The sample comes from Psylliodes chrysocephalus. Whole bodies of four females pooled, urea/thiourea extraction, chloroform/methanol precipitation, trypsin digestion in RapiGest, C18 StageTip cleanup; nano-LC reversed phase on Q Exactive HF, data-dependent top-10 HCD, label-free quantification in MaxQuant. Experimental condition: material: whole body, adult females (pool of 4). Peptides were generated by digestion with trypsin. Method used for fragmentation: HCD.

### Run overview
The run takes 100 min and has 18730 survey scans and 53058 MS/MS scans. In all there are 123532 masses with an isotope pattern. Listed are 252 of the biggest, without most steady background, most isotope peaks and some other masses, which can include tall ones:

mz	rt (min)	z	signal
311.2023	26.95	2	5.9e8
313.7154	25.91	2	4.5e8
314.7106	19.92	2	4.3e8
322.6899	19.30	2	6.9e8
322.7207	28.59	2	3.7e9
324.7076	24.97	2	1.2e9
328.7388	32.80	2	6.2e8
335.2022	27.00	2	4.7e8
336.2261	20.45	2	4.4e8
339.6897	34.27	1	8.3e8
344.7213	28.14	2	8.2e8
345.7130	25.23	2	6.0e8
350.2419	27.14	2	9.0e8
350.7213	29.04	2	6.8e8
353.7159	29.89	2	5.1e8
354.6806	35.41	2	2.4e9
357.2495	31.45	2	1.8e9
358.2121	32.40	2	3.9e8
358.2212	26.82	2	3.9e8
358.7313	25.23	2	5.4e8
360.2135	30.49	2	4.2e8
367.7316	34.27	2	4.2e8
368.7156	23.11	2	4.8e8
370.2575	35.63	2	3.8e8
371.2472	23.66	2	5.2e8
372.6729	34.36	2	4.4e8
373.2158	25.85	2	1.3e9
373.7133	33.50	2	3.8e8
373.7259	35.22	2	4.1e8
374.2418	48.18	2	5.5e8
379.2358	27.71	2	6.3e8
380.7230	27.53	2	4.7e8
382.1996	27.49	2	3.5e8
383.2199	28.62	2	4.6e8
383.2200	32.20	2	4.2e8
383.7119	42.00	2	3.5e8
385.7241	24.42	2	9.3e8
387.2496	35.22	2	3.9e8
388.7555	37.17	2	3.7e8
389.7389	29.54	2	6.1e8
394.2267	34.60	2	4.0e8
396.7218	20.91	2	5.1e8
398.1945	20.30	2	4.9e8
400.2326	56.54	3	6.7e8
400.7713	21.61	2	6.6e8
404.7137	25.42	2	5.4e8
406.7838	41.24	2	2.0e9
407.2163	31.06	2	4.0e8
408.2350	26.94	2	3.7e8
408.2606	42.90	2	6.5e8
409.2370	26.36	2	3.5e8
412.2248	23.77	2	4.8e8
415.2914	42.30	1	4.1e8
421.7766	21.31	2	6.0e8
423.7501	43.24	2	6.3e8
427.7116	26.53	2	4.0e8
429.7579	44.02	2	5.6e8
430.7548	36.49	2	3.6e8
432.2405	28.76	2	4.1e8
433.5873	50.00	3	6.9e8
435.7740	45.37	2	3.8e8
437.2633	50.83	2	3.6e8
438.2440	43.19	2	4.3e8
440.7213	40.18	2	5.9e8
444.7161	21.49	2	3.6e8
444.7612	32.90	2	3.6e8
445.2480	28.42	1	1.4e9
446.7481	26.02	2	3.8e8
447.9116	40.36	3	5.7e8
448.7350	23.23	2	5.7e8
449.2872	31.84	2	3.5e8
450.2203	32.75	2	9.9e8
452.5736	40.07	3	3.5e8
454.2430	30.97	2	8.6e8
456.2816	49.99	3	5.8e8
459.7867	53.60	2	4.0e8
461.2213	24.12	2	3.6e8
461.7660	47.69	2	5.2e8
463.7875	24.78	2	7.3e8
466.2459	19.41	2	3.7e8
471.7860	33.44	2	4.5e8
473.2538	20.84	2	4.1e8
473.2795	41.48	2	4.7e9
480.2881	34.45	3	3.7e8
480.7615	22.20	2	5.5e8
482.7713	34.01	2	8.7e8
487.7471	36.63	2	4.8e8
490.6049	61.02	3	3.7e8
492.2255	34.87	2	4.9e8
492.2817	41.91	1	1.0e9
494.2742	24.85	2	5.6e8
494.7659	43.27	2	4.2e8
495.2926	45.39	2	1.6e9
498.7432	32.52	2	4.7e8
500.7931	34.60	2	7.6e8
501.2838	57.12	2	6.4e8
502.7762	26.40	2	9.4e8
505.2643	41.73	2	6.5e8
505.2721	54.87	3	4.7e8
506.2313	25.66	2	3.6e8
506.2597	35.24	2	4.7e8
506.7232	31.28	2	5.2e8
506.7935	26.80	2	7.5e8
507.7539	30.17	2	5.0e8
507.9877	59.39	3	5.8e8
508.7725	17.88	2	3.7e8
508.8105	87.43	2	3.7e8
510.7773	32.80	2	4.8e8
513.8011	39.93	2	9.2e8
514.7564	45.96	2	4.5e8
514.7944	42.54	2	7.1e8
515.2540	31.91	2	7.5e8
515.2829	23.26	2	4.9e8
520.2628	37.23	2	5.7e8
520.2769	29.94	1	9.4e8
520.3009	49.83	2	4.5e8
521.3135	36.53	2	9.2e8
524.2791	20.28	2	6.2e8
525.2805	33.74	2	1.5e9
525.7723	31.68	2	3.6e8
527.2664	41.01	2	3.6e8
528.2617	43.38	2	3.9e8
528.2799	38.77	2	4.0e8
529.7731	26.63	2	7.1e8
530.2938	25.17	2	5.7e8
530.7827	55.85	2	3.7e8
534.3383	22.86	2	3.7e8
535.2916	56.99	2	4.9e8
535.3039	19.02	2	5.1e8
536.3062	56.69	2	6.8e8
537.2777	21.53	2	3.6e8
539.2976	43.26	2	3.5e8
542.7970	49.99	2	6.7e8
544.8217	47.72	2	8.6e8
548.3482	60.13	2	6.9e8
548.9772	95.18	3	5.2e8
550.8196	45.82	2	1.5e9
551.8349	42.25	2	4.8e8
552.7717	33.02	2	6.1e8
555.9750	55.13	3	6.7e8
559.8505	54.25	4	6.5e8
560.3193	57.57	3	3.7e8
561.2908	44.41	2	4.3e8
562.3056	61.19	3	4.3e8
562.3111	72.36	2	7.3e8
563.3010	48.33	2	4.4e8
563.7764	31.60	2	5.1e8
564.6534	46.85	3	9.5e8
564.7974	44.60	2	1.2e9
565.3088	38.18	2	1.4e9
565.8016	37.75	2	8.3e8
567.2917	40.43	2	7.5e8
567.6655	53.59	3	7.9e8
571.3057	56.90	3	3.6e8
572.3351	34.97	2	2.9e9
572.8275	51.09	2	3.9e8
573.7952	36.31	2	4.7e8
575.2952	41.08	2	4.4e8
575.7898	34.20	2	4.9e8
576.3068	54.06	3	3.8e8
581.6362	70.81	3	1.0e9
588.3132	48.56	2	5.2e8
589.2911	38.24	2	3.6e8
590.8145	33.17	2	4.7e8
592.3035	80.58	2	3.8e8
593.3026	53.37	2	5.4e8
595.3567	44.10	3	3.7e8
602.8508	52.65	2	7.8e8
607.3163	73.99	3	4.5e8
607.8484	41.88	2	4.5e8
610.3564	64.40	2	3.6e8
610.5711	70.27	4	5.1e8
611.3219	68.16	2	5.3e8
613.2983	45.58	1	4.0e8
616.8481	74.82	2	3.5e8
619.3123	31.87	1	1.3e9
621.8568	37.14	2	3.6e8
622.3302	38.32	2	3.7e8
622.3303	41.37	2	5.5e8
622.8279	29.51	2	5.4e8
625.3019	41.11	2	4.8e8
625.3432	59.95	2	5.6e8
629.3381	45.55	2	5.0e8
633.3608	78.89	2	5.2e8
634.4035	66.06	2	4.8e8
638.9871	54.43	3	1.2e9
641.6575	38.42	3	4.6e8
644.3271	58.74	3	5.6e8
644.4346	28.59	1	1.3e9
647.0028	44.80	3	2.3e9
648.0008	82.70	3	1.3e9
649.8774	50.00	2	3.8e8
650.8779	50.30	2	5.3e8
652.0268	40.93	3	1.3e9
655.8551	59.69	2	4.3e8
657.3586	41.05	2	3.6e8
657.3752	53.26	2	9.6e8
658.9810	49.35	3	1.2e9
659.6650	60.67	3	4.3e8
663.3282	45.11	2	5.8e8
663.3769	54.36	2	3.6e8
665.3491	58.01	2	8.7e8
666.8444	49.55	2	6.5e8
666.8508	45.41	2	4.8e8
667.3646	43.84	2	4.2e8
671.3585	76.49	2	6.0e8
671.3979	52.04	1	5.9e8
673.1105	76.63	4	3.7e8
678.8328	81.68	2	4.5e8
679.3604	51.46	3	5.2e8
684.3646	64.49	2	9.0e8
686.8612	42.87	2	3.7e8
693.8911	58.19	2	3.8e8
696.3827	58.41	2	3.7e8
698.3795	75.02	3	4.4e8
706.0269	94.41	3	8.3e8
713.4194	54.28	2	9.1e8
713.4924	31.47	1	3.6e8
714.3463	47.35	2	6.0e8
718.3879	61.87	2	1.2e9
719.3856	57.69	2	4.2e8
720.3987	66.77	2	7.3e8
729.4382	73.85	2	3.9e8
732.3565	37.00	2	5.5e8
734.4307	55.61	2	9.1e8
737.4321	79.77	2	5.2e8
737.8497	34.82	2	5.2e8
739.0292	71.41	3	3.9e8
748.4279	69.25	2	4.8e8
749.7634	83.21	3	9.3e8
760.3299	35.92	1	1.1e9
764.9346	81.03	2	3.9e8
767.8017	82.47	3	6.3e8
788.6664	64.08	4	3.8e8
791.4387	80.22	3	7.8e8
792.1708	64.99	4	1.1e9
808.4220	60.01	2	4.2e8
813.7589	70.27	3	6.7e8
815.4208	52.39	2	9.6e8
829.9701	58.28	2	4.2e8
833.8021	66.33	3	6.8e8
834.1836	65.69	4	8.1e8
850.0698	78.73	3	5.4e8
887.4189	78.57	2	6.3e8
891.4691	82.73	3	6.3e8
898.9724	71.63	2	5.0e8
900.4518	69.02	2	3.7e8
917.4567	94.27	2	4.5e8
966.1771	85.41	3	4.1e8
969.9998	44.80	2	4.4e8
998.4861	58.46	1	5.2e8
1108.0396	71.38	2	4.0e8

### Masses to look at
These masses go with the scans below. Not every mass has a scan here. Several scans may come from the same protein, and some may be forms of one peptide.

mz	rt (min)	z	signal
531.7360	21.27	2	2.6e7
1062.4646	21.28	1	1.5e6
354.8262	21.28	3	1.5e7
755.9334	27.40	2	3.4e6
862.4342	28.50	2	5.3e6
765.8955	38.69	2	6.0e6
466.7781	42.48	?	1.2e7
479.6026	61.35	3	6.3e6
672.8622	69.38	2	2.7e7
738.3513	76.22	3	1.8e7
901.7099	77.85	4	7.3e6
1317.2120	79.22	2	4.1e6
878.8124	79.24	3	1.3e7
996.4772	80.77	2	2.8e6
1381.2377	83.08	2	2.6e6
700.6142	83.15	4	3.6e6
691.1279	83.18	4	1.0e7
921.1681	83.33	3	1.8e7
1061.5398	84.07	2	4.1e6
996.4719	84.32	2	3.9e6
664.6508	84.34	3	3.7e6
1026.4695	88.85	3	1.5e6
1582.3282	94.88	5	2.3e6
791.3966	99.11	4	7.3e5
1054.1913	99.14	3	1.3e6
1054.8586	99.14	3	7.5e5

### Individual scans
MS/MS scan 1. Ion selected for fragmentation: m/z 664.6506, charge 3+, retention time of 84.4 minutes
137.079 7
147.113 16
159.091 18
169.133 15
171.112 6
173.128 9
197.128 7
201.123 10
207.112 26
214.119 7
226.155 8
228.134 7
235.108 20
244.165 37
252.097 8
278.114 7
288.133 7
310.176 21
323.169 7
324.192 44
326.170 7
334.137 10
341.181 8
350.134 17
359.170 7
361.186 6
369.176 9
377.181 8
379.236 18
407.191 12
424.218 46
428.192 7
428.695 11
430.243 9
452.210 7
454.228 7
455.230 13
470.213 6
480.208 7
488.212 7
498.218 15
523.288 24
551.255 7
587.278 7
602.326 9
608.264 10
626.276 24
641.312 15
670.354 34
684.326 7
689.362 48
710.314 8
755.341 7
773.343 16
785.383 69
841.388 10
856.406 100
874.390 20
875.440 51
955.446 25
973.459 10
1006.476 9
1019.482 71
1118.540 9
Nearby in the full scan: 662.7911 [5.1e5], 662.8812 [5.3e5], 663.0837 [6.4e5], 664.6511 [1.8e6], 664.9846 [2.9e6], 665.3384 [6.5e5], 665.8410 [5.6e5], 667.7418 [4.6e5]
Likeliest peptide: N(deam)GPVEGAFTVYADFVNYK (99%)
Source protein: Peptidase C1A papain C-terminal domain-containing protein (PSYICH_LOCUS7939, A0A9P0G9G2)
Fragment annotation: 147.113 = y(1), 169.133 = int PV-CO, 173.128 = int TV-CO, 197.128 = int PV, 201.123 = int TV, 207.112 = int YA-CO, 214.119 = int VN, 235.108 = int YA, 252.097 = b(3)-H2O, 278.114 = int NY, 310.176 = y(2), 326.170 = int PVE, 334.137 = int ADF, 341.181 = a(4), 350.134 = int YAD, 361.186 = int FVN, 369.176 = b(4), 377.181 = int VNY, 407.191 = y(3)-NH3, 424.218 = y(3), 454.228 = int PVEGA, 480.208 = b(5)-H2O, 498.218 = b(5), 523.288 = y(4), 608.264 = b(7)-H2O, 626.276 = b(7), 670.354 = y(5), 755.341 = b(8)-H2O, 773.343 = b(8), 785.383 = y(6), 874.390 = b(9), 955.446 = b(10)-H2O, 973.459 = b(10), 1019.482 = y(8), 1118.540 = y(9)

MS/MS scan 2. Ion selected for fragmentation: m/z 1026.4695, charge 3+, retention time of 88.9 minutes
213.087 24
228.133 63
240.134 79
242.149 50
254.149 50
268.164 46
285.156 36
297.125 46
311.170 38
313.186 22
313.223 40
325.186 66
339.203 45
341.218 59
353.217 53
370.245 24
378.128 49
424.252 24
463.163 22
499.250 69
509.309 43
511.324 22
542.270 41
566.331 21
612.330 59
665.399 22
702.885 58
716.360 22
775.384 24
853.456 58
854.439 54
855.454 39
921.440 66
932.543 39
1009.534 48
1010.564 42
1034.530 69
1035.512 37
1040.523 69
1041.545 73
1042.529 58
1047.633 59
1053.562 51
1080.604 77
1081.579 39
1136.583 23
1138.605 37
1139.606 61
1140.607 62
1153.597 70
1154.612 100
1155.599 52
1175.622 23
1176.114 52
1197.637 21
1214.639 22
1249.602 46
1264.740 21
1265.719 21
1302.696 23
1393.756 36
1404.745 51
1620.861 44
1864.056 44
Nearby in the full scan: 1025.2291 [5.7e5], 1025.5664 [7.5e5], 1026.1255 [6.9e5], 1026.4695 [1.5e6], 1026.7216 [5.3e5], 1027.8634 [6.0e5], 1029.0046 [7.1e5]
Likeliest peptide: none found

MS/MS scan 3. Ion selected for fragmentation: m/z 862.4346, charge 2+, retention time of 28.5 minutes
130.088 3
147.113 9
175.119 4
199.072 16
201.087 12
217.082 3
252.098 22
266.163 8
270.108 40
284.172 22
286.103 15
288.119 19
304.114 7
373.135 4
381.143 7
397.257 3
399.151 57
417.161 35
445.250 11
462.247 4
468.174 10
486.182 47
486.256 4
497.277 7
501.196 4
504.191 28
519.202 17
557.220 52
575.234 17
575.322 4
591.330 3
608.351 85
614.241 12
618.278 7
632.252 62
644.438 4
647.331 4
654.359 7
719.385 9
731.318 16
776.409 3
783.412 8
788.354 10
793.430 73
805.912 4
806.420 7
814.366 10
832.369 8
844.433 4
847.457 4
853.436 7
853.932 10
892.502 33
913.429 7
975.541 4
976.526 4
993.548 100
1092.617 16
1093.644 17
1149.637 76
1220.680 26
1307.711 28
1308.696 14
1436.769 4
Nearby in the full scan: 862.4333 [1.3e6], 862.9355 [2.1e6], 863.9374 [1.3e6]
Likeliest peptide: (ac)-ASSESAGVTVGQPNLHK (99%)
Source protein: protein-synthesizing GTPase (PSYICH_LOCUS9084, A0A9P0GA73)
Fragment annotation: 130.088 = y(1)-NH3, 147.113 = y(1), 199.072 = int SE-H2O, 201.087 = b(2), 217.082 = int SE, 266.163 = y(2)-H2O, 270.108 = b(3)-H2O, 284.172 = y(2), 286.103 = int SSE-H2O, 288.119 = b(3), 304.114 = int SSE, 397.257 = y(3), 399.151 = b(4)-H2O, 417.161 = b(4), 462.247 = int PNLH, 486.182 = b(5)-H2O, 497.277 = y(9) 2+, 504.191 = b(5), 557.220 = b(6)-H2O, 575.234 = b(6), 575.322 = y(11) 2+, 591.330 = y(5)-NH3, 608.351 = y(5), 614.241 = b(7)-H2O, 632.252 = b(7), 654.359 = y(13) 2+, 719.385 = y(6)-NH3, 731.318 = b(8), 776.409 = y(7)-NH3, 793.430 = y(7), 805.912 = y(16) 2+, 806.420 = y(16) 2+ M+1, 814.366 = b(9)-H2O, 832.369 = b(9), 853.436 = parent-H2O 2+, 853.932 = parent-H2O 2+ M+1, 892.502 = y(8), 913.429 = b(10)-H2O, 975.541 = y(9)-H2O, 976.526 = y(9)-NH3, 993.548 = y(9), 1092.617 = y(10), 1149.637 = y(11), 1220.680 = y(12), 1307.711 = y(13)

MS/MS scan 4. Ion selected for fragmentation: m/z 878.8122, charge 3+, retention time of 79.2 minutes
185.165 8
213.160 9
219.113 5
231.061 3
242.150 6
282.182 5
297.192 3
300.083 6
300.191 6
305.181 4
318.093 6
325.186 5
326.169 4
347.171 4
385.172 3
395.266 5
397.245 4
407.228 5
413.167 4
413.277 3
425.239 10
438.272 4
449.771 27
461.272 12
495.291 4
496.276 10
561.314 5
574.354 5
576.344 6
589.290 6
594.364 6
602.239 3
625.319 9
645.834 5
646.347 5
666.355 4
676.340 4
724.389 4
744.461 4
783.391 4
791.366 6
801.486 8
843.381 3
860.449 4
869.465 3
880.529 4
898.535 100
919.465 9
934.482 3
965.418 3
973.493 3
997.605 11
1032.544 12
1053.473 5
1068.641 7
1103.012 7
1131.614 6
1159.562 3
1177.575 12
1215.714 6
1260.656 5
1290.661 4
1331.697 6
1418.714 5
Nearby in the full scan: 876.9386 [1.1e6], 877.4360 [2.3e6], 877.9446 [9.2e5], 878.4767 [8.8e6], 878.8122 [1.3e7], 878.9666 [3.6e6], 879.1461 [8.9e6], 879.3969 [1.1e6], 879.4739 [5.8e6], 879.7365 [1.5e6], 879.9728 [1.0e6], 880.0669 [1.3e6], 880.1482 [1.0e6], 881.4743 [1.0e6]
Likeliest peptide: IVSLYTEQNELQFAVPGGLIGVGTK as its M+1 isotope (99%)
Source protein: protein-synthesizing GTPase (PSYICH_LOCUS9084, A0A9P0GA73)
Fragment annotation: 185.165 = a(2), 213.160 = b(2), 219.113 = int FA, 242.150 = int LQ, 282.182 = b(3)-H2O, 300.191 = b(3), 305.181 = y(3), 325.186 = int AVPG, 347.171 = int QFA, 395.266 = b(4)-H2O, 413.277 = b(4), 438.272 = int PGGLI, 449.771 = y(10) 2+, 461.272 = y(5), 495.291 = int PGGLIG, 574.354 = y(6), 576.344 = b(5), 744.461 = y(8), 801.486 = y(9), 880.529 = y(10)-H2O, 898.535 = y(10), 934.482 = b(8), 997.605 = y(11), 1068.641 = y(12), 1159.562 = b(10)-H2O, 1177.575 = b(10), 1215.714 = y(13), 1260.656 = y(24) 2+, 1290.661 = b(11), 1418.714 = b(12)

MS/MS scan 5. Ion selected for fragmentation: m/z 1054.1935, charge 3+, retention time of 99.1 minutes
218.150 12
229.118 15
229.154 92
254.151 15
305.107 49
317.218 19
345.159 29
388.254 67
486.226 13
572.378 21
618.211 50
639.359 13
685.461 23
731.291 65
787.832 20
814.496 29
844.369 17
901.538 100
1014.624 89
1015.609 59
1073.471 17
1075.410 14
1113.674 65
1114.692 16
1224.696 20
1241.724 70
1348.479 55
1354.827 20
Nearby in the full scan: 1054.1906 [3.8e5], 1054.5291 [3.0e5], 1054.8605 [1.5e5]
Likeliest peptide: DLDNC(cam)IDNDTGDILC(cam)AIQVISEIAIAVAK as its M+1 isotope (99%)
Source protein: Uncharacterized protein (PSYICH_LOCUS3231, A0A9P0CLP0)
Fragment annotation: 218.150 = y(2), 229.118 = b(2), 317.218 = y(3), 345.159 = int LC(cam)A, 388.254 = y(4), 572.378 = y(6), 618.211 = b(5), 685.461 = y(7), 731.291 = b(6), 814.496 = y(8), 901.538 = y(9), 1014.624 = y(10), 1075.410 = b(9), 1113.674 = y(11), 1224.696 = y(12)-NH3, 1241.724 = y(12), 1348.479 = b(12), 1354.827 = y(13)

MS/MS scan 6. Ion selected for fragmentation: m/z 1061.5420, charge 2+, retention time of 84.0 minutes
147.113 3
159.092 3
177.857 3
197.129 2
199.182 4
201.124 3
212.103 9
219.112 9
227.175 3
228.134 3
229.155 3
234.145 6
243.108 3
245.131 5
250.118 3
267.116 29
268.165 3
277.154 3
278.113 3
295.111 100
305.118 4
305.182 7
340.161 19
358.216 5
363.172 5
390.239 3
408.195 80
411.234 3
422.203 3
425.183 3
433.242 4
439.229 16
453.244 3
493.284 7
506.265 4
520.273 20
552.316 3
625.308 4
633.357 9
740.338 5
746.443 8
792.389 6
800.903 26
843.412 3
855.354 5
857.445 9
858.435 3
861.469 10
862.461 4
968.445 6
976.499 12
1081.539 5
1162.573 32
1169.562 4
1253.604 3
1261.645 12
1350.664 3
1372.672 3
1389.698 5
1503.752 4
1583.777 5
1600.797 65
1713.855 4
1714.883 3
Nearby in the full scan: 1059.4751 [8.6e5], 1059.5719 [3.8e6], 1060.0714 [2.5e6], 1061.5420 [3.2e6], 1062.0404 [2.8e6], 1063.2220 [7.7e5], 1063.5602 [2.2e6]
Likeliest peptide: unassigned
A peptide near this m/z would explain some peaks: YMLLPNQVWDDIISQASK (2+), giving 147.113 = y(1), 234.145 = y(2), 295.111 = b(2), 305.182 = y(3), 408.195 = b(3), 433.242 = y(4), 520.273 = y(5), 633.357 = y(6), 746.443 = y(7), 861.469 = y(8), 976.499 = y(9), 1162.573 = y(10), 1261.645 = y(11), 1389.698 = y(12), 1503.752 = y(13), 1600.797 = y(14)

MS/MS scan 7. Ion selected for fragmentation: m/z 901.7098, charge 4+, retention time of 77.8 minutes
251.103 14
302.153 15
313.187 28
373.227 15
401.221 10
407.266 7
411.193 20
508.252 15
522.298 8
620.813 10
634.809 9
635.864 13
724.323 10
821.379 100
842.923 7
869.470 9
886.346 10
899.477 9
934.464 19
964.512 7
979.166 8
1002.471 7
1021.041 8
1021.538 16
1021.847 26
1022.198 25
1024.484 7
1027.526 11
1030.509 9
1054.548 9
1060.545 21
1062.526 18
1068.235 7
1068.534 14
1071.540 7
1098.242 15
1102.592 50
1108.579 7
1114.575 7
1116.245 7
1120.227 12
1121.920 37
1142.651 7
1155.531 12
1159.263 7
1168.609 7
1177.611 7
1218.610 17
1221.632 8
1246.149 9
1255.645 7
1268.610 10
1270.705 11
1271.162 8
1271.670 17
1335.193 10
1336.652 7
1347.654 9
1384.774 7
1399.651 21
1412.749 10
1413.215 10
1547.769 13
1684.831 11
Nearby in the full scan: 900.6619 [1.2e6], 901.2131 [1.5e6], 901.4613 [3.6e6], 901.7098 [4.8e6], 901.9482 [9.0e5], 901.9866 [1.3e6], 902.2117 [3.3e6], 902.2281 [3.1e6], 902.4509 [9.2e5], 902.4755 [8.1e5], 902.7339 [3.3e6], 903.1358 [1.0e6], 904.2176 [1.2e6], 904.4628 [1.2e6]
Likeliest peptide: LMGVLPDHQNYMPPVLIHSLEGVQLPTDFDAR as its M+1 isotope (99%)
Source protein: Peptidase C1A papain C-terminal domain-containing protein (PSYICH_LOCUS7939, A0A9P0G9G2)
Fragment annotation: 302.153 = b(3), 373.227 = a(4), 401.221 = b(4), 407.266 = int PPVL, 411.193 = y(7) 2+, 508.252 = y(4), 634.809 = b(11) 2+, 724.323 = y(6), 821.379 = y(7), 842.923 = y(15) 2+, 934.464 = y(8), 1030.509 = y(27) 3+, 1062.526 = y(9), 1102.592 = y(20) 2+, 1120.227 = y(30) 3+, 1218.610 = y(11), 1221.632 = b(22) 2+, 1268.610 = b(11), 1271.162 = b(23) 2+, 1271.670 = b(23) 2+ M+1, 1335.193 = b(24) 2+, 1347.654 = y(12), 1399.651 = b(12), 1547.769 = y(14), 1684.831 = y(15)

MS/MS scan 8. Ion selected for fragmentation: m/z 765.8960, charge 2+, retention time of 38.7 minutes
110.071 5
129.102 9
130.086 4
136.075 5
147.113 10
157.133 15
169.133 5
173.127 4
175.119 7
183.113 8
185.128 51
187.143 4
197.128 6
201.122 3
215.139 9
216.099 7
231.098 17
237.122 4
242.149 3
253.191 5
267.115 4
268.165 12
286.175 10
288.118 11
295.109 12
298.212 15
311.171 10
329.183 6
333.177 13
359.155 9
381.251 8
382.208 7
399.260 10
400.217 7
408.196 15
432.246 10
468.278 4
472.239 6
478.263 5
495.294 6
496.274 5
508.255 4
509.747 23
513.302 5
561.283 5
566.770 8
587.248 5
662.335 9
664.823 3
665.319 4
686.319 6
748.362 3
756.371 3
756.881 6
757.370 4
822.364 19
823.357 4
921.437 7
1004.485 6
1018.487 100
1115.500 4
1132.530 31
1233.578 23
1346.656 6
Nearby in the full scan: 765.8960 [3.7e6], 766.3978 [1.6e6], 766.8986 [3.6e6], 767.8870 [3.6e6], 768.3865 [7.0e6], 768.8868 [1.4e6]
Likeliest peptide: IALTNPVC(cam)TEVGEK (99%)
Source protein: protein-synthesizing GTPase (PSYICH_LOCUS9084, A0A9P0GA73)
Fragment annotation: 129.102 = y(1)-H2O, 130.086 = y(1)-NH3, 147.113 = y(1), 157.133 = a(2), 169.133 = int PV-CO, 185.128 = b(2), 187.143 = int LT-CO, 197.128 = int PV, 215.139 = int LT, 216.099 = int TN, 231.098 = int TE, 268.165 = int ALT-H2O, 286.175 = int ALT, 298.212 = b(3), 311.171 = int NPV, 329.183 = int LTN, 333.177 = y(3), 381.251 = b(4)-H2O, 399.260 = b(4), 400.217 = int ALTN, 432.246 = y(4), 495.294 = b(5)-H2O, 496.274 = b(5)-NH3, 509.747 = y(9) 2+, 513.302 = b(5), 561.283 = y(5), 566.770 = y(10) 2+, 587.248 = int PVC(cam)TE, 662.335 = y(6), 664.823 = y(12)-H2O 2+, 665.319 = y(12)-NH3 2+, 686.319 = int PVC(cam)TEV, 822.364 = y(7), 921.437 = y(8), 1018.487 = y(9), 1115.500 = y(10)-NH3, 1132.530 = y(10), 1233.578 = y(11), 1346.656 = y(12)

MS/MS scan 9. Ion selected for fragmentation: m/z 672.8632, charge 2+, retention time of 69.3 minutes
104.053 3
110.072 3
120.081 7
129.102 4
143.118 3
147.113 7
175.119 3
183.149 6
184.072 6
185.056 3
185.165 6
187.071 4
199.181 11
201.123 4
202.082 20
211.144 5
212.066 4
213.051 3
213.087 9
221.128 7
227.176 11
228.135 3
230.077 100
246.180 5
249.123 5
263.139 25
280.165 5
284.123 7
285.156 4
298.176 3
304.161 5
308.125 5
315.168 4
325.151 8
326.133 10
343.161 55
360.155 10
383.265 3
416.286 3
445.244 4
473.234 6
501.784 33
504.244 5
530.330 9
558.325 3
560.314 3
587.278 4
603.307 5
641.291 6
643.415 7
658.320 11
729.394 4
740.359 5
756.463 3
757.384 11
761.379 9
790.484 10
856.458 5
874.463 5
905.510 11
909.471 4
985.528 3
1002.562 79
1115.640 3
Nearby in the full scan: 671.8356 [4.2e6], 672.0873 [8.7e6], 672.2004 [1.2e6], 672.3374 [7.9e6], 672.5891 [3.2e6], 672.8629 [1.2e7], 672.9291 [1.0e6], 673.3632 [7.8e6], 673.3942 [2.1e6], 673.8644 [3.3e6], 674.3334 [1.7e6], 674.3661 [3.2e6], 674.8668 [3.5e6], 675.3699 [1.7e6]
Likeliest peptide: NDLPDFINAVVK (99%)
Source protein: Uncharacterized protein (PSYICH_LOCUS3231, A0A9P0CLP0)
Fragment annotation: 120.081 = F immonium, 129.102 = y(1)-H2O, 147.113 = y(1), 183.149 = int LP-CO, 202.082 = a(2), 211.144 = int LP, 212.066 = b(2)-H2O, 213.051 = b(2)-NH3, 213.087 = int PD, 228.135 = int IN, 230.077 = b(2), 246.180 = y(2), 285.156 = int NAV, 315.168 = a(3), 325.151 = b(3)-H2O, 326.133 = b(3)-NH3, 343.161 = b(3), 360.155 = int PDF, 416.286 = y(4), 501.784 = y(9) 2+, 530.330 = y(5), 558.325 = y(10) 2+, 587.278 = int PDFIN, 643.415 = y(6), 658.320 = int PDFINA, 790.484 = y(7), 905.510 = y(8), 985.528 = y(9)-NH3, 1002.562 = y(9), 1115.640 = y(10)

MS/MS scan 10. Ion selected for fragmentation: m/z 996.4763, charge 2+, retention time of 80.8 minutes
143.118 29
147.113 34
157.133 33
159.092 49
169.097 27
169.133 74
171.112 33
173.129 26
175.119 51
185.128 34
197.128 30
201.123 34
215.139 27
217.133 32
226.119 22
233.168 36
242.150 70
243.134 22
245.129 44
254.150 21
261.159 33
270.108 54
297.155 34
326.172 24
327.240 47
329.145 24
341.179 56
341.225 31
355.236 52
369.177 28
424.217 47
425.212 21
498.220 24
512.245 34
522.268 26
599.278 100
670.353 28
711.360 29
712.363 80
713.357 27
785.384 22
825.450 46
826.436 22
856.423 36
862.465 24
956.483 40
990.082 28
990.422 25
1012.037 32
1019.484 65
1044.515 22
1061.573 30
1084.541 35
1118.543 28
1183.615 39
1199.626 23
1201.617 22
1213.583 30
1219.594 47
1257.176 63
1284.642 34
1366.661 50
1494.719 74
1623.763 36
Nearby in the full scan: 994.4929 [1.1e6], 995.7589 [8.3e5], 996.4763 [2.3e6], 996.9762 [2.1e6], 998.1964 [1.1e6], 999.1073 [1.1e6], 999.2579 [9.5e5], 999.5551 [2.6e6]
The same neutral mass as scan 1, at another charge, but 4 min earlier. Shared peaks include scan 1's b(4), b(5), y(1), y(3), y(5), y(6), y(8) and y(9).
Likeliest peptide: N(deam)GPVEGAFTVYADFVNYK (95%)
Source protein: Peptidase C1A papain C-terminal domain-containing protein (PSYICH_LOCUS7939, A0A9P0G9G2)
Fragment annotation: 147.113 = y(1), 254.150 = int GPV, 270.108 = b(3), 326.172 = int PVE, 341.179 = a(4), 369.177 = b(4), 424.217 = y(3), 498.220 = b(5), 670.353 = y(5), 785.384 = y(6), 856.423 = y(7), 1019.484 = y(8), 1118.543 = y(9), 1219.594 = y(10), 1366.661 = y(11), 1494.719 = y(13), 1623.763 = y(14)

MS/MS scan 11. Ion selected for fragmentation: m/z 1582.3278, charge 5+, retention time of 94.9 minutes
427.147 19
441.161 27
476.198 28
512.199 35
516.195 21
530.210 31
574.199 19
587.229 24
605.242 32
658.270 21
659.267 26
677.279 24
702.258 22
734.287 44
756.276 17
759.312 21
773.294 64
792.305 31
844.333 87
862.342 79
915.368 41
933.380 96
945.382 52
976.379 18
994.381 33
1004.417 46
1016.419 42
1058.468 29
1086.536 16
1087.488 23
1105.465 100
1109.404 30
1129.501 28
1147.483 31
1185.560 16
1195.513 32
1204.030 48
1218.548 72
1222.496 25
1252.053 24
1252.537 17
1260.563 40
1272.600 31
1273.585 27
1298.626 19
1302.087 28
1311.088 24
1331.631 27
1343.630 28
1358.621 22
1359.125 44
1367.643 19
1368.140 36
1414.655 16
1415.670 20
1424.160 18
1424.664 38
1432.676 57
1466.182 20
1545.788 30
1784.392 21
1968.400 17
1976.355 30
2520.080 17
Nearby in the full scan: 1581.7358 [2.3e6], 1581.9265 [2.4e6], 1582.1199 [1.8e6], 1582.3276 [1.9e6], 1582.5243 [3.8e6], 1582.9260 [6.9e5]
Likeliest peptide: no peptide assigned

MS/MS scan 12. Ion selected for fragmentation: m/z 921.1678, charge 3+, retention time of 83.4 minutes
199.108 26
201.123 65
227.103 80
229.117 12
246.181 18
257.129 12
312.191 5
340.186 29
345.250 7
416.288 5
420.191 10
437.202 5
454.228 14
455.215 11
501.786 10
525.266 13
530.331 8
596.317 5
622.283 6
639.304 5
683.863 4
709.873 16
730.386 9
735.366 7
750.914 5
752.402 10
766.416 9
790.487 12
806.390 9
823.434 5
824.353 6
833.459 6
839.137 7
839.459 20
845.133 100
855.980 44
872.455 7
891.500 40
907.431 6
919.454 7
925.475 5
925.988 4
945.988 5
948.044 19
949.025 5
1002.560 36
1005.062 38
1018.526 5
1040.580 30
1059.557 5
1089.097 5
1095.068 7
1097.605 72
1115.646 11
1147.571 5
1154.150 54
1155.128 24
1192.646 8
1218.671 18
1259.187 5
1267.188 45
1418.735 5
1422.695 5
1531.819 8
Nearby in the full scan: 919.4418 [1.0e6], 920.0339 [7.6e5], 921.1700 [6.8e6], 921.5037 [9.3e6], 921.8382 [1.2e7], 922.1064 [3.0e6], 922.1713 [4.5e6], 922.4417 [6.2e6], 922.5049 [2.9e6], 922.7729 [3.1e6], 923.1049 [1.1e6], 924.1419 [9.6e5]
Compared with scan 9, the neutral mass is about 1416.77 Da heavier. Shared peaks include that scan's y(2), y(4), y(5), y(7), y(9), y(9) 2+ and y(10).
Likeliest peptide: DIPEINANLAPIRNDLPDFINAVVK (99%)
Source protein: Uncharacterized protein (PSYICH_LOCUS3231, A0A9P0CLP0)
Fragment annotation: 199.108 = int PE-CO, 201.123 = a(2), 227.103 = int PE, 229.117 = b(2), 246.181 = y(2), 340.186 = int IPE, 345.250 = y(3), 416.288 = y(4), 437.202 = b(4)-H2O, 454.228 = int PEIN, 455.215 = b(4), 501.786 = y(9) 2+, 525.266 = int PEINA, 530.331 = y(5), 596.317 = int PIRND, 735.366 = b(7)-H2O, 750.914 = y(13) 2+, 766.416 = b(14) 2+, 790.487 = y(7), 845.133 = y(23) 3+, 855.980 = y(15) 2+, 891.500 = y(16) 2+, 948.044 = y(17) 2+, 1002.560 = y(9), 1005.062 = y(18) 2+, 1040.580 = y(19) 2+, 1089.097 = y(20)-NH3 2+, 1097.605 = y(20) 2+, 1115.646 = y(10), 1154.150 = y(21) 2+, 1218.671 = y(22) 2+, 1267.188 = y(23) 2+, 1531.819 = b(14)

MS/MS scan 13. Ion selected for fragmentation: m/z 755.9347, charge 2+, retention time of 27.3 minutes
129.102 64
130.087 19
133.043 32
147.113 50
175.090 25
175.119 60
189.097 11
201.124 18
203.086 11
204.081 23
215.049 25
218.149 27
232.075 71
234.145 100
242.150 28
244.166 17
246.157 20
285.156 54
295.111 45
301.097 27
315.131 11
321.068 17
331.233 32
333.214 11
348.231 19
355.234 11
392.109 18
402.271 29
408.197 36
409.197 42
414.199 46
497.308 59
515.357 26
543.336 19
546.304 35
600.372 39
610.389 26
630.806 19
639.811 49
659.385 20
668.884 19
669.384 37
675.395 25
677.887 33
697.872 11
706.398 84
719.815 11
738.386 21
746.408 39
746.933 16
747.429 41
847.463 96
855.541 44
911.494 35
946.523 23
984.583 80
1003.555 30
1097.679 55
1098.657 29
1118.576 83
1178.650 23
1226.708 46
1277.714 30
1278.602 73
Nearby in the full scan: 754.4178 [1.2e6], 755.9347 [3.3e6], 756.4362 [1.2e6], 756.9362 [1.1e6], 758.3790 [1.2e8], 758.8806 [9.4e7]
Likeliest peptide: VGQEIEVRPGLVSK (99%)
Source protein: protein-synthesizing GTPase (PSYICH_LOCUS9084, A0A9P0GA73)
Fragment annotation: 129.102 = a(2), 130.087 = y(1)-NH3, 147.113 = y(1), 234.145 = y(2), 285.156 = b(3), 315.131 = int GQE, 333.214 = y(3), 414.199 = b(4), 600.372 = y(6), 668.884 = y(12)-H2O 2+, 677.887 = y(12) 2+, 706.398 = y(13) 2+, 746.933 = parent-H2O 2+, 855.541 = y(8), 911.494 = b(8), 984.583 = y(9), 1178.650 = b(11), 1226.708 = y(11), 1277.714 = b(12)

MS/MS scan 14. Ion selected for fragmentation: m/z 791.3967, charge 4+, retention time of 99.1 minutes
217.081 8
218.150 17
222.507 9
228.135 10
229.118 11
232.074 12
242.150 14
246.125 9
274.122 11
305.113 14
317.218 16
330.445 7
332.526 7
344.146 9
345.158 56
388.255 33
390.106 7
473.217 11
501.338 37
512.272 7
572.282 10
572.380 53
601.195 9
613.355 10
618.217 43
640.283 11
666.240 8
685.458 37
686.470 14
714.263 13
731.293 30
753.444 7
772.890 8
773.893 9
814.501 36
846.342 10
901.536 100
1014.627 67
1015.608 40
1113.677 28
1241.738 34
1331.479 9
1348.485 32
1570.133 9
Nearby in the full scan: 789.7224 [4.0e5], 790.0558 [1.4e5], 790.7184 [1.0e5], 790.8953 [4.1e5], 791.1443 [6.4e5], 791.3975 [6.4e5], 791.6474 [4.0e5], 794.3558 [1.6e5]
Likeliest peptide: DLDNC(cam)IDNDTGDILC(cam)AIQVISEIAIAVAK as its M+3 isotope (99%)
Source protein: Uncharacterized protein (PSYICH_LOCUS3231, A0A9P0CLP0)
Fragment annotation: 217.081 = int DT, 218.150 = y(2), 228.135 = int QV, 229.118 = b(2), 232.074 = int C(cam)A, 242.150 = int IQ, 246.125 = int C(cam)I-CO, 274.122 = int C(cam)I, 317.218 = y(3), 344.146 = b(3), 345.158 = int LC(cam)A, 388.255 = y(4), 390.106 = int DNC(cam), 473.217 = int C(cam)AIQ, 501.338 = y(5), 572.380 = y(6), 601.195 = b(5)-NH3, 618.217 = b(5), 685.458 = y(7), 714.263 = b(6)-NH3, 731.293 = b(6), 814.501 = y(8), 846.342 = b(7), 901.536 = y(9), 1014.627 = y(10), 1113.677 = y(11), 1241.738 = y(12), 1331.479 = b(12)-NH3, 1348.485 = b(12)

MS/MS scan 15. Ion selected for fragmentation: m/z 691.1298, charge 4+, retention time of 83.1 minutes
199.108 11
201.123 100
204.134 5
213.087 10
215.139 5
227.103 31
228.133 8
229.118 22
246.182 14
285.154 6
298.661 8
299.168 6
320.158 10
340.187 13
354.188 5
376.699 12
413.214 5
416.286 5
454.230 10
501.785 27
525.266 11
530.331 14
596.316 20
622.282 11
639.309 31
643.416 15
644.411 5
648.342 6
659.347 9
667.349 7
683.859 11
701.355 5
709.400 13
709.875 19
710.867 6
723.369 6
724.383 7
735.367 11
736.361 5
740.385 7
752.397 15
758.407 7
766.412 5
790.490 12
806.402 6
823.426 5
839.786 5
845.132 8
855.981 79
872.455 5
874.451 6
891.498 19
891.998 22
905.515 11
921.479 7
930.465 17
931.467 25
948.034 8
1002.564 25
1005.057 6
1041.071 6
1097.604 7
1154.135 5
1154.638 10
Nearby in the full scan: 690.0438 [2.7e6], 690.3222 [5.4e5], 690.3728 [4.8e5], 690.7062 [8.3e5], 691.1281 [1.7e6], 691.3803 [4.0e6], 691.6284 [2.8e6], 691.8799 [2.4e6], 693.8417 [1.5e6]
Same neutral mass as scan 12, at another charge and at about the same time. Shared peaks include that scan's y(9) 2+, y(15) 2+, y(16) 2+, y(17) 2+, y(18) 2+, y(20) 2+, y(21) 2+ and y(23) 3+.
Likeliest peptide: DIPEINANLAPIRNDLPDFINAVVK (99%)
Source protein: Uncharacterized protein (PSYICH_LOCUS3231, A0A9P0CLP0)
Fragment annotation: 199.108 = int PE-CO, 201.123 = a(2), 213.087 = int PD, 227.103 = int PE, 228.133 = int IN, 229.118 = b(2), 246.182 = y(2), 285.154 = int NAV, 340.187 = int IPE, 413.214 = int INAN, 416.286 = y(4), 454.230 = int PEIN, 501.785 = y(9) 2+, 525.266 = int PEINA, 530.331 = y(5), 596.316 = int PIRND, 639.309 = int PEINAN, 643.416 = y(6), 709.400 = b(13) 2+, 735.367 = b(7)-H2O, 736.361 = b(7)-NH3, 766.412 = b(14) 2+, 790.490 = y(7), 845.132 = y(23) 3+, 855.981 = y(15) 2+, 891.498 = y(16) 2+, 891.998 = y(16) 2+ M+1, 905.515 = y(8), 948.034 = y(17) 2+, 1002.564 = y(9), 1005.057 = y(18) 2+, 1097.604 = y(20) 2+, 1154.135 = y(21) 2+, 1154.638 = y(21) 2+ M+1

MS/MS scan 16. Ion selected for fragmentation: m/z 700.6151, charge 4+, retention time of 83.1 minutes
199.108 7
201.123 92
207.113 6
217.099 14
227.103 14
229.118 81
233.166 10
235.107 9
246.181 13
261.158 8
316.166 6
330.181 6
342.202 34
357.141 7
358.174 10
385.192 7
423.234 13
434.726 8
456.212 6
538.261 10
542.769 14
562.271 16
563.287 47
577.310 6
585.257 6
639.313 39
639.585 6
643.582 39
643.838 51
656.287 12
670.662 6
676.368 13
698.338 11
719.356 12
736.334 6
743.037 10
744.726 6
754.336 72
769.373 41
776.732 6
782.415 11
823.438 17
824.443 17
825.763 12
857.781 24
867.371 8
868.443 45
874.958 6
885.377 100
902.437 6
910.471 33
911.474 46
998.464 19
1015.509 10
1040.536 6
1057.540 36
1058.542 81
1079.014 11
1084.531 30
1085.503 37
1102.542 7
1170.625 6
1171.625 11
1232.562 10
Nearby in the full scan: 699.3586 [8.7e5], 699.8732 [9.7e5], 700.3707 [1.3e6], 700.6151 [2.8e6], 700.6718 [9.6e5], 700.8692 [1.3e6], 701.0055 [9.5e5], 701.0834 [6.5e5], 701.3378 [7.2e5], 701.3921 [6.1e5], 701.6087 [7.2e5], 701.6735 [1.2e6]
Likeliest peptide: DIPEINANLAPIRNDLPDFINAVVK with a calcium ion in place of two protons (+37.947 Da); the site is not settled (40%)
Source protein: Uncharacterized protein (PSYICH_LOCUS3231, A0A9P0CLP0), if the peptide is right
Fragment annotation: 201.123 = a(2), 229.118 = b(2), 246.181 = y(2), 639.313 = int PEINAN, 643.582 = y(23) 4+, 643.838 = y(23) 4+ M+1, 744.726 = y(20) 3+, 782.415 = y(21) 3+, 857.781 = y(23) 3+, 874.958 = y(15) 2+, 910.471 = y(16) 2+, 1079.014 = b(19) 2+

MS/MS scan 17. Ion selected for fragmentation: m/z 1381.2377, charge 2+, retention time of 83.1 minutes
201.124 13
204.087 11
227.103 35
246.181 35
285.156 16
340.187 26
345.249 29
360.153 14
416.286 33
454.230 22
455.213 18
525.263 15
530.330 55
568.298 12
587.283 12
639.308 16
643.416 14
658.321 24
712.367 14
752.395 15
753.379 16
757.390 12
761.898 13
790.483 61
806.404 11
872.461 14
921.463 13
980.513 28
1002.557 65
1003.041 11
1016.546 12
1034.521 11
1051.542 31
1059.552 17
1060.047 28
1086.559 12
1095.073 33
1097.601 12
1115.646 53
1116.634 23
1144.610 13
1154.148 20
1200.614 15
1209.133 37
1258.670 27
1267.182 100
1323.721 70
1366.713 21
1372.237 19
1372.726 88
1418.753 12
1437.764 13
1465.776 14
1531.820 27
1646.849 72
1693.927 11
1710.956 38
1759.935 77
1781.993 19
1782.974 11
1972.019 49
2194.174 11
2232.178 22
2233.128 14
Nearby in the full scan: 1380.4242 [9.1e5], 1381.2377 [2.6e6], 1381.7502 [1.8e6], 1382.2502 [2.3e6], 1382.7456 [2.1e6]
The same neutral mass as scan 12, in a different charge state and at about the same time. Shared peaks include scan 12's y(4), y(5), y(7), y(9), y(10), y(20) 2+, y(21) 2+ and y(23) 2+.
Likeliest peptide: DIPEINANLAPIRNDLPDFINAVVK (90%)
Source protein: Uncharacterized protein (PSYICH_LOCUS3231, A0A9P0CLP0)
Fragment annotation: 201.124 = a(2), 227.103 = int PE, 246.181 = y(2), 285.156 = int NAV, 340.187 = int IPE, 345.249 = y(3), 360.153 = int PDF, 416.286 = y(4), 454.230 = int PEIN, 455.213 = b(4), 525.263 = int PEINA, 530.330 = y(5), 568.298 = b(5), 587.283 = int PDFIN, 639.308 = int PEINAN, 643.416 = y(6), 658.321 = int PDFINA, 753.379 = b(7), 790.483 = y(7), 980.513 = b(9), 1002.557 = y(9), 1034.521 = b(10)-NH3, 1051.542 = b(10), 1060.047 = b(19) 2+, 1097.601 = y(20) 2+, 1115.646 = y(10), 1154.148 = y(21) 2+, 1200.614 = b(22)-NH3 2+, 1209.133 = b(22) 2+, 1258.670 = b(23) 2+, 1267.182 = y(23) 2+, 1323.721 = y(24) 2+, 1372.237 = parent-H2O 2+, 1372.726 = parent-NH3 2+, 1531.820 = b(14), 1646.849 = b(15), 1693.927 = y(15)-NH3, 1710.956 = y(15), 1759.935 = b(16), 1781.993 = y(16), 1972.019 = b(18), 2194.174 = y(20), 2232.178 = b(20)

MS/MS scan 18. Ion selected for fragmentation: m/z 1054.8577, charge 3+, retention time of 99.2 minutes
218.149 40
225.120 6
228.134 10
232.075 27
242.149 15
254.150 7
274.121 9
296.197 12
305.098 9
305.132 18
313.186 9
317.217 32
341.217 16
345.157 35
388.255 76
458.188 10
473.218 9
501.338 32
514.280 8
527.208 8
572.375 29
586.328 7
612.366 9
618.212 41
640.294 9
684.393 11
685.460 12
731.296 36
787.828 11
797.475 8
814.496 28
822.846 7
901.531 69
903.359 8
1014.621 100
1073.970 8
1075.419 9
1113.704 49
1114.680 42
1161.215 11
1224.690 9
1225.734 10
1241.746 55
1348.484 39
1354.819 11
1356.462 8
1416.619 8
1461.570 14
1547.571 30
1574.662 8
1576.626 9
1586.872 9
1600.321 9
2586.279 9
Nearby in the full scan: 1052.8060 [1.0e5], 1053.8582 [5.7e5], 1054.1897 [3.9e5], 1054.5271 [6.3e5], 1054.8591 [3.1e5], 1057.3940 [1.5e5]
Likeliest peptide: DLDNC(cam)IDNDTGDILC(cam)AIQVISEIAIAVAK as its M+3 isotope (99%)
Source protein: Uncharacterized protein (PSYICH_LOCUS3231, A0A9P0CLP0)
Fragment annotation: 218.149 = y(2), 228.134 = int QV, 232.075 = int C(cam)A, 242.149 = int IQ, 274.121 = int C(cam)I, 313.186 = int AIQ, 317.217 = y(3), 341.217 = int IQV, 345.157 = int LC(cam)A, 388.255 = y(4), 458.188 = b(4), 473.218 = int C(cam)AIQ, 501.338 = y(5), 572.375 = y(6), 612.366 = y(12)-H2O 2+, 618.212 = b(5), 685.460 = y(7), 731.296 = b(6), 797.475 = y(8)-NH3, 814.496 = y(8), 901.531 = y(9), 1014.621 = y(10), 1113.704 = y(11), 1241.746 = y(12), 1348.484 = b(12), 1354.819 = y(13), 1461.570 = b(13), 1574.662 = b(14)

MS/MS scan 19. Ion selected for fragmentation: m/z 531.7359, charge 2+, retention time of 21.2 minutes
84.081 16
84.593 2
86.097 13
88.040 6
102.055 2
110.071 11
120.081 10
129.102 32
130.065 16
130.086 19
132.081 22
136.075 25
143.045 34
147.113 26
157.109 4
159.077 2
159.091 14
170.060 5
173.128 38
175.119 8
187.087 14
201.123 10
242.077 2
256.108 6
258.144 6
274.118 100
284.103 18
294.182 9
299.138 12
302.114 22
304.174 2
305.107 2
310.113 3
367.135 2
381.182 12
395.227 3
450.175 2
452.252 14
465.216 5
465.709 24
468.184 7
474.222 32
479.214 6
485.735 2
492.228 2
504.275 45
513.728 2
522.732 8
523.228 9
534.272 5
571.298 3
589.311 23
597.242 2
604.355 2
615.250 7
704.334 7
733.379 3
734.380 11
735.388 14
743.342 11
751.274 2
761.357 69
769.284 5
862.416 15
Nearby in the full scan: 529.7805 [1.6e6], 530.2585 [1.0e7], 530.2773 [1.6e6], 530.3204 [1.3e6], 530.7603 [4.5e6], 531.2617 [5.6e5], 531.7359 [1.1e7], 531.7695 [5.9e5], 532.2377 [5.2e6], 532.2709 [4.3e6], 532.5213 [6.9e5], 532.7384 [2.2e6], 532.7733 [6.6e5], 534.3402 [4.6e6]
Likeliest peptide: DWGDHGTFK (99%)
Source protein: Peptidase C1A papain C-terminal domain-containing protein (PSYICH_LOCUS7939, A0A9P0G9G2)
Fragment annotation: 84.081 = K-NH3 immonium, 88.040 = a(1), 110.071 = H immonium, 120.081 = F immonium, 129.102 = y(1)-H2O, 130.086 = y(1)-NH3, 147.113 = y(1), 159.077 = int GT, 159.091 = W immonium, 274.118 = a(2), 284.103 = b(2)-H2O, 294.182 = y(2), 302.114 = b(2), 310.113 = int GDH, 367.135 = int GDHG, 381.182 = y(7) 2+, 395.227 = y(3), 452.252 = y(4), 465.216 = y(8)-H2O 2+, 465.709 = y(8)-NH3 2+, 474.222 = y(8) 2+, 522.732 = parent-H2O 2+, 523.228 = parent-NH3 2+, 571.298 = y(5)-H2O, 589.311 = y(5), 704.334 = y(6), 743.342 = y(7)-H2O, 751.274 = b(7)-H2O, 761.357 = y(7), 769.284 = b(7)

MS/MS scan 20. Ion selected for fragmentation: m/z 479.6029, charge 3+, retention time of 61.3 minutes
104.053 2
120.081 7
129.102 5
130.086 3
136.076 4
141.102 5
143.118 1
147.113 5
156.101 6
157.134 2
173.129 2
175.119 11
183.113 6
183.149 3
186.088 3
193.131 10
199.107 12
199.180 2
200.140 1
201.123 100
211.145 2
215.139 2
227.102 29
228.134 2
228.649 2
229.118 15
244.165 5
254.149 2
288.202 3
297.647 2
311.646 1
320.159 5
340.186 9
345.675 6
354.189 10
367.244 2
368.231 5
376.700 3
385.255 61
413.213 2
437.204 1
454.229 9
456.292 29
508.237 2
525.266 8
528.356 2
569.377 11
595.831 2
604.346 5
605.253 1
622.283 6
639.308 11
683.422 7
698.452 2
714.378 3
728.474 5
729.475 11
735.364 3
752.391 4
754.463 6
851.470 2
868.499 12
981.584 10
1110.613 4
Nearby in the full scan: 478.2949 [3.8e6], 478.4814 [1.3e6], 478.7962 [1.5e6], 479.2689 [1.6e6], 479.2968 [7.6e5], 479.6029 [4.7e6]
Likeliest peptide: DIPEINANLAPIR as its M+1 isotope (99%)
Source protein: Uncharacterized protein (PSYICH_LOCUS3231, A0A9P0CLP0)
Fragment annotation: 175.119 = y(1), 183.149 = int IP-CO, 186.088 = int NA, 193.131 = y(3) 2+, 199.107 = int PE-CO, 200.140 = int IN-CO, 201.123 = a(2), 211.145 = int IP, 227.102 = int PE, 228.134 = int IN, 228.649 = y(4) 2+, 229.118 = b(2), 288.202 = y(2), 340.186 = int IPE, 367.244 = y(3)-H2O, 368.231 = y(3)-NH3, 385.255 = y(3), 413.213 = int INAN, 437.204 = b(4)-H2O, 454.229 = int PEIN, 456.292 = y(4), 525.266 = int PEINA, 569.377 = y(5), 595.831 = y(11)-NH3 2+, 604.346 = y(11) 2+, 639.308 = int PEINAN, 683.422 = y(6), 735.364 = b(7)-H2O, 754.463 = y(7), 851.470 = y(8)-NH3, 868.499 = y(8), 981.584 = y(9)

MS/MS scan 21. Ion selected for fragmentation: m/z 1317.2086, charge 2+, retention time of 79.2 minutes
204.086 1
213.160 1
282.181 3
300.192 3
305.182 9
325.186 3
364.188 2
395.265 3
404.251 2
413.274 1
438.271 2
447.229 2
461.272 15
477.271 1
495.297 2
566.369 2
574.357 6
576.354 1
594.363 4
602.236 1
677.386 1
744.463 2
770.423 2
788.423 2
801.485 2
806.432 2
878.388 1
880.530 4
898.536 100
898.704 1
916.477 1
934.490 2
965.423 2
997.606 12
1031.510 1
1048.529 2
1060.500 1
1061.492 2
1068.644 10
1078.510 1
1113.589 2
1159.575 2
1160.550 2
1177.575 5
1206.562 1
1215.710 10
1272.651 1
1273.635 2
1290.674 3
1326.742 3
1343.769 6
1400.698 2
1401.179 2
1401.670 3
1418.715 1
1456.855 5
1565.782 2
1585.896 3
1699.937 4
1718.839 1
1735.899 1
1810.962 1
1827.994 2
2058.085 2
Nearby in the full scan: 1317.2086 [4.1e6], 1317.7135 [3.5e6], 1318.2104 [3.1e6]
Likeliest peptide: IVSLYTEQNELQFAVPGGLIGVGTK (99%)
Source protein: protein-synthesizing GTPase (PSYICH_LOCUS9084, A0A9P0GA73)
Fragment annotation: 213.160 = b(2), 282.181 = b(3)-H2O, 300.192 = b(3), 305.182 = y(3), 325.186 = int AVPG, 364.188 = int SLY, 395.265 = b(4)-H2O, 404.251 = y(4), 413.274 = b(4), 438.271 = int PGGLI, 461.272 = y(5), 495.297 = int PGGLIG, 574.357 = y(6), 677.386 = b(6), 744.463 = y(8), 788.423 = b(7)-H2O, 801.485 = y(9), 806.432 = b(7), 880.530 = y(10)-H2O, 898.536 = y(10), 916.477 = b(8)-H2O, 934.490 = b(8), 997.606 = y(11), 1031.510 = b(9)-NH3, 1048.529 = b(9), 1068.644 = y(12), 1160.550 = b(10)-NH3, 1177.575 = b(10), 1215.710 = y(13), 1272.651 = b(11)-H2O, 1273.635 = b(11)-NH3, 1326.742 = y(14)-NH3, 1343.769 = y(14), 1400.698 = b(12)-H2O, 1418.715 = b(12), 1456.855 = y(15), 1565.782 = b(13), 1585.896 = y(16), 1699.937 = y(17), 1735.899 = b(15), 1810.962 = y(18)-NH3, 1827.994 = y(18), 2058.085 = y(20)

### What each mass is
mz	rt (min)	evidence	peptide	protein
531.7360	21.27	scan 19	DWGDHGTFK	Peptidase C1A papain C-terminal domain-containing protein (A0A9P0G9G2)
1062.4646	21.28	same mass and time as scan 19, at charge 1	DWGDHGTFK	Peptidase C1A papain C-terminal domain-containing protein (A0A9P0G9G2)
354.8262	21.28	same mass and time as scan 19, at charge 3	DWGDHGTFK	Peptidase C1A papain C-terminal domain-containing protein (A0A9P0G9G2)
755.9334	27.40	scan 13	VGQEIEVRPGLVSK	protein-synthesizing GTPase (A0A9P0GA73)
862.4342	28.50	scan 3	(ac)-ASSESAGVTVGQPNLHK	protein-synthesizing GTPase (A0A9P0GA73)
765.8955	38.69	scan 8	IALTNPVC(cam)TEVGEK	protein-synthesizing GTPase (A0A9P0GA73)
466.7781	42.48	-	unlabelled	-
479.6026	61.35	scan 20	DIPEINANLAPIR as its M+1 isotope	Uncharacterized protein (A0A9P0CLP0)
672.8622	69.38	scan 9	NDLPDFINAVVK	Uncharacterized protein (A0A9P0CLP0)
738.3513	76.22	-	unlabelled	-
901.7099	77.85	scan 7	LMGVLPDHQNYMPPVLIHSLEGVQLPTDFDAR as its M+1 isotope	Peptidase C1A papain C-terminal domain-containing protein (A0A9P0G9G2)
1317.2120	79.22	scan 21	IVSLYTEQNELQFAVPGGLIGVGTK	protein-synthesizing GTPase (A0A9P0GA73)
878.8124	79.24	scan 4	IVSLYTEQNELQFAVPGGLIGVGTK as its M+1 isotope	protein-synthesizing GTPase (A0A9P0GA73)
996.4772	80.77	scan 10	N(deam)GPVEGAFTVYADFVNYK	Peptidase C1A papain C-terminal domain-containing protein (A0A9P0G9G2)
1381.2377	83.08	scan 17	DIPEINANLAPIRNDLPDFINAVVK	Uncharacterized protein (A0A9P0CLP0)
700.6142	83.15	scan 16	DIPEINANLAPIRNDLPDFINAVVK with a calcium ion in place of two protons (+37.947 Da) (unlocalised) (only a guess)	Uncharacterized protein (A0A9P0CLP0), if the peptide is right
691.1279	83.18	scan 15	DIPEINANLAPIRNDLPDFINAVVK	Uncharacterized protein (A0A9P0CLP0)
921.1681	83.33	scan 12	DIPEINANLAPIRNDLPDFINAVVK	Uncharacterized protein (A0A9P0CLP0)
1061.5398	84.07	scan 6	unlabelled	-
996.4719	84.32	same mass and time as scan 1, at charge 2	N(deam)GPVEGAFTVYADFVNYK	Peptidase C1A papain C-terminal domain-containing protein (A0A9P0G9G2)
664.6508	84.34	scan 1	N(deam)GPVEGAFTVYADFVNYK	Peptidase C1A papain C-terminal domain-containing protein (A0A9P0G9G2)
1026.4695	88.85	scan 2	unlabelled	-
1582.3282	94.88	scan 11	unlabelled	-
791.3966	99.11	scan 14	DLDNC(cam)IDNDTGDILC(cam)AIQVISEIAIAVAK as its M+3 isotope	Uncharacterized protein (A0A9P0CLP0)
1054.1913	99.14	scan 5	DLDNC(cam)IDNDTGDILC(cam)AIQVISEIAIAVAK as its M+1 isotope	Uncharacterized protein (A0A9P0CLP0)
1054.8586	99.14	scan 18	DLDNC(cam)IDNDTGDILC(cam)AIQVISEIAIAVAK as its M+3 isotope	Uncharacterized protein (A0A9P0CLP0)

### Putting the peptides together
- Scans 1, 7, 10 and 19: 3 peptides of Peptidase C1A papain C-terminal domain-containing protein (PSYICH_LOCUS7939, A0A9P0G9G2). These scans cover residues 59-90, 249-266 and 306-314 of its 334 residues.
- Scans 3, 4, 8, 13 and 21: 4 peptides of protein-synthesizing GTPase (PSYICH_LOCUS9084, A0A9P0GA73). These scans cover residues 2-18, 291-304, 319-343 and 428-441 of its 471 residues.
- Scans 5, 9, 12, 14, 15, 17, 18 and 20: 4 peptides of Uncharacterized protein (PSYICH_LOCUS3231, A0A9P0CLP0). These scans cover residues 163-216 of its 242 residues. Scan 16 may belong here too.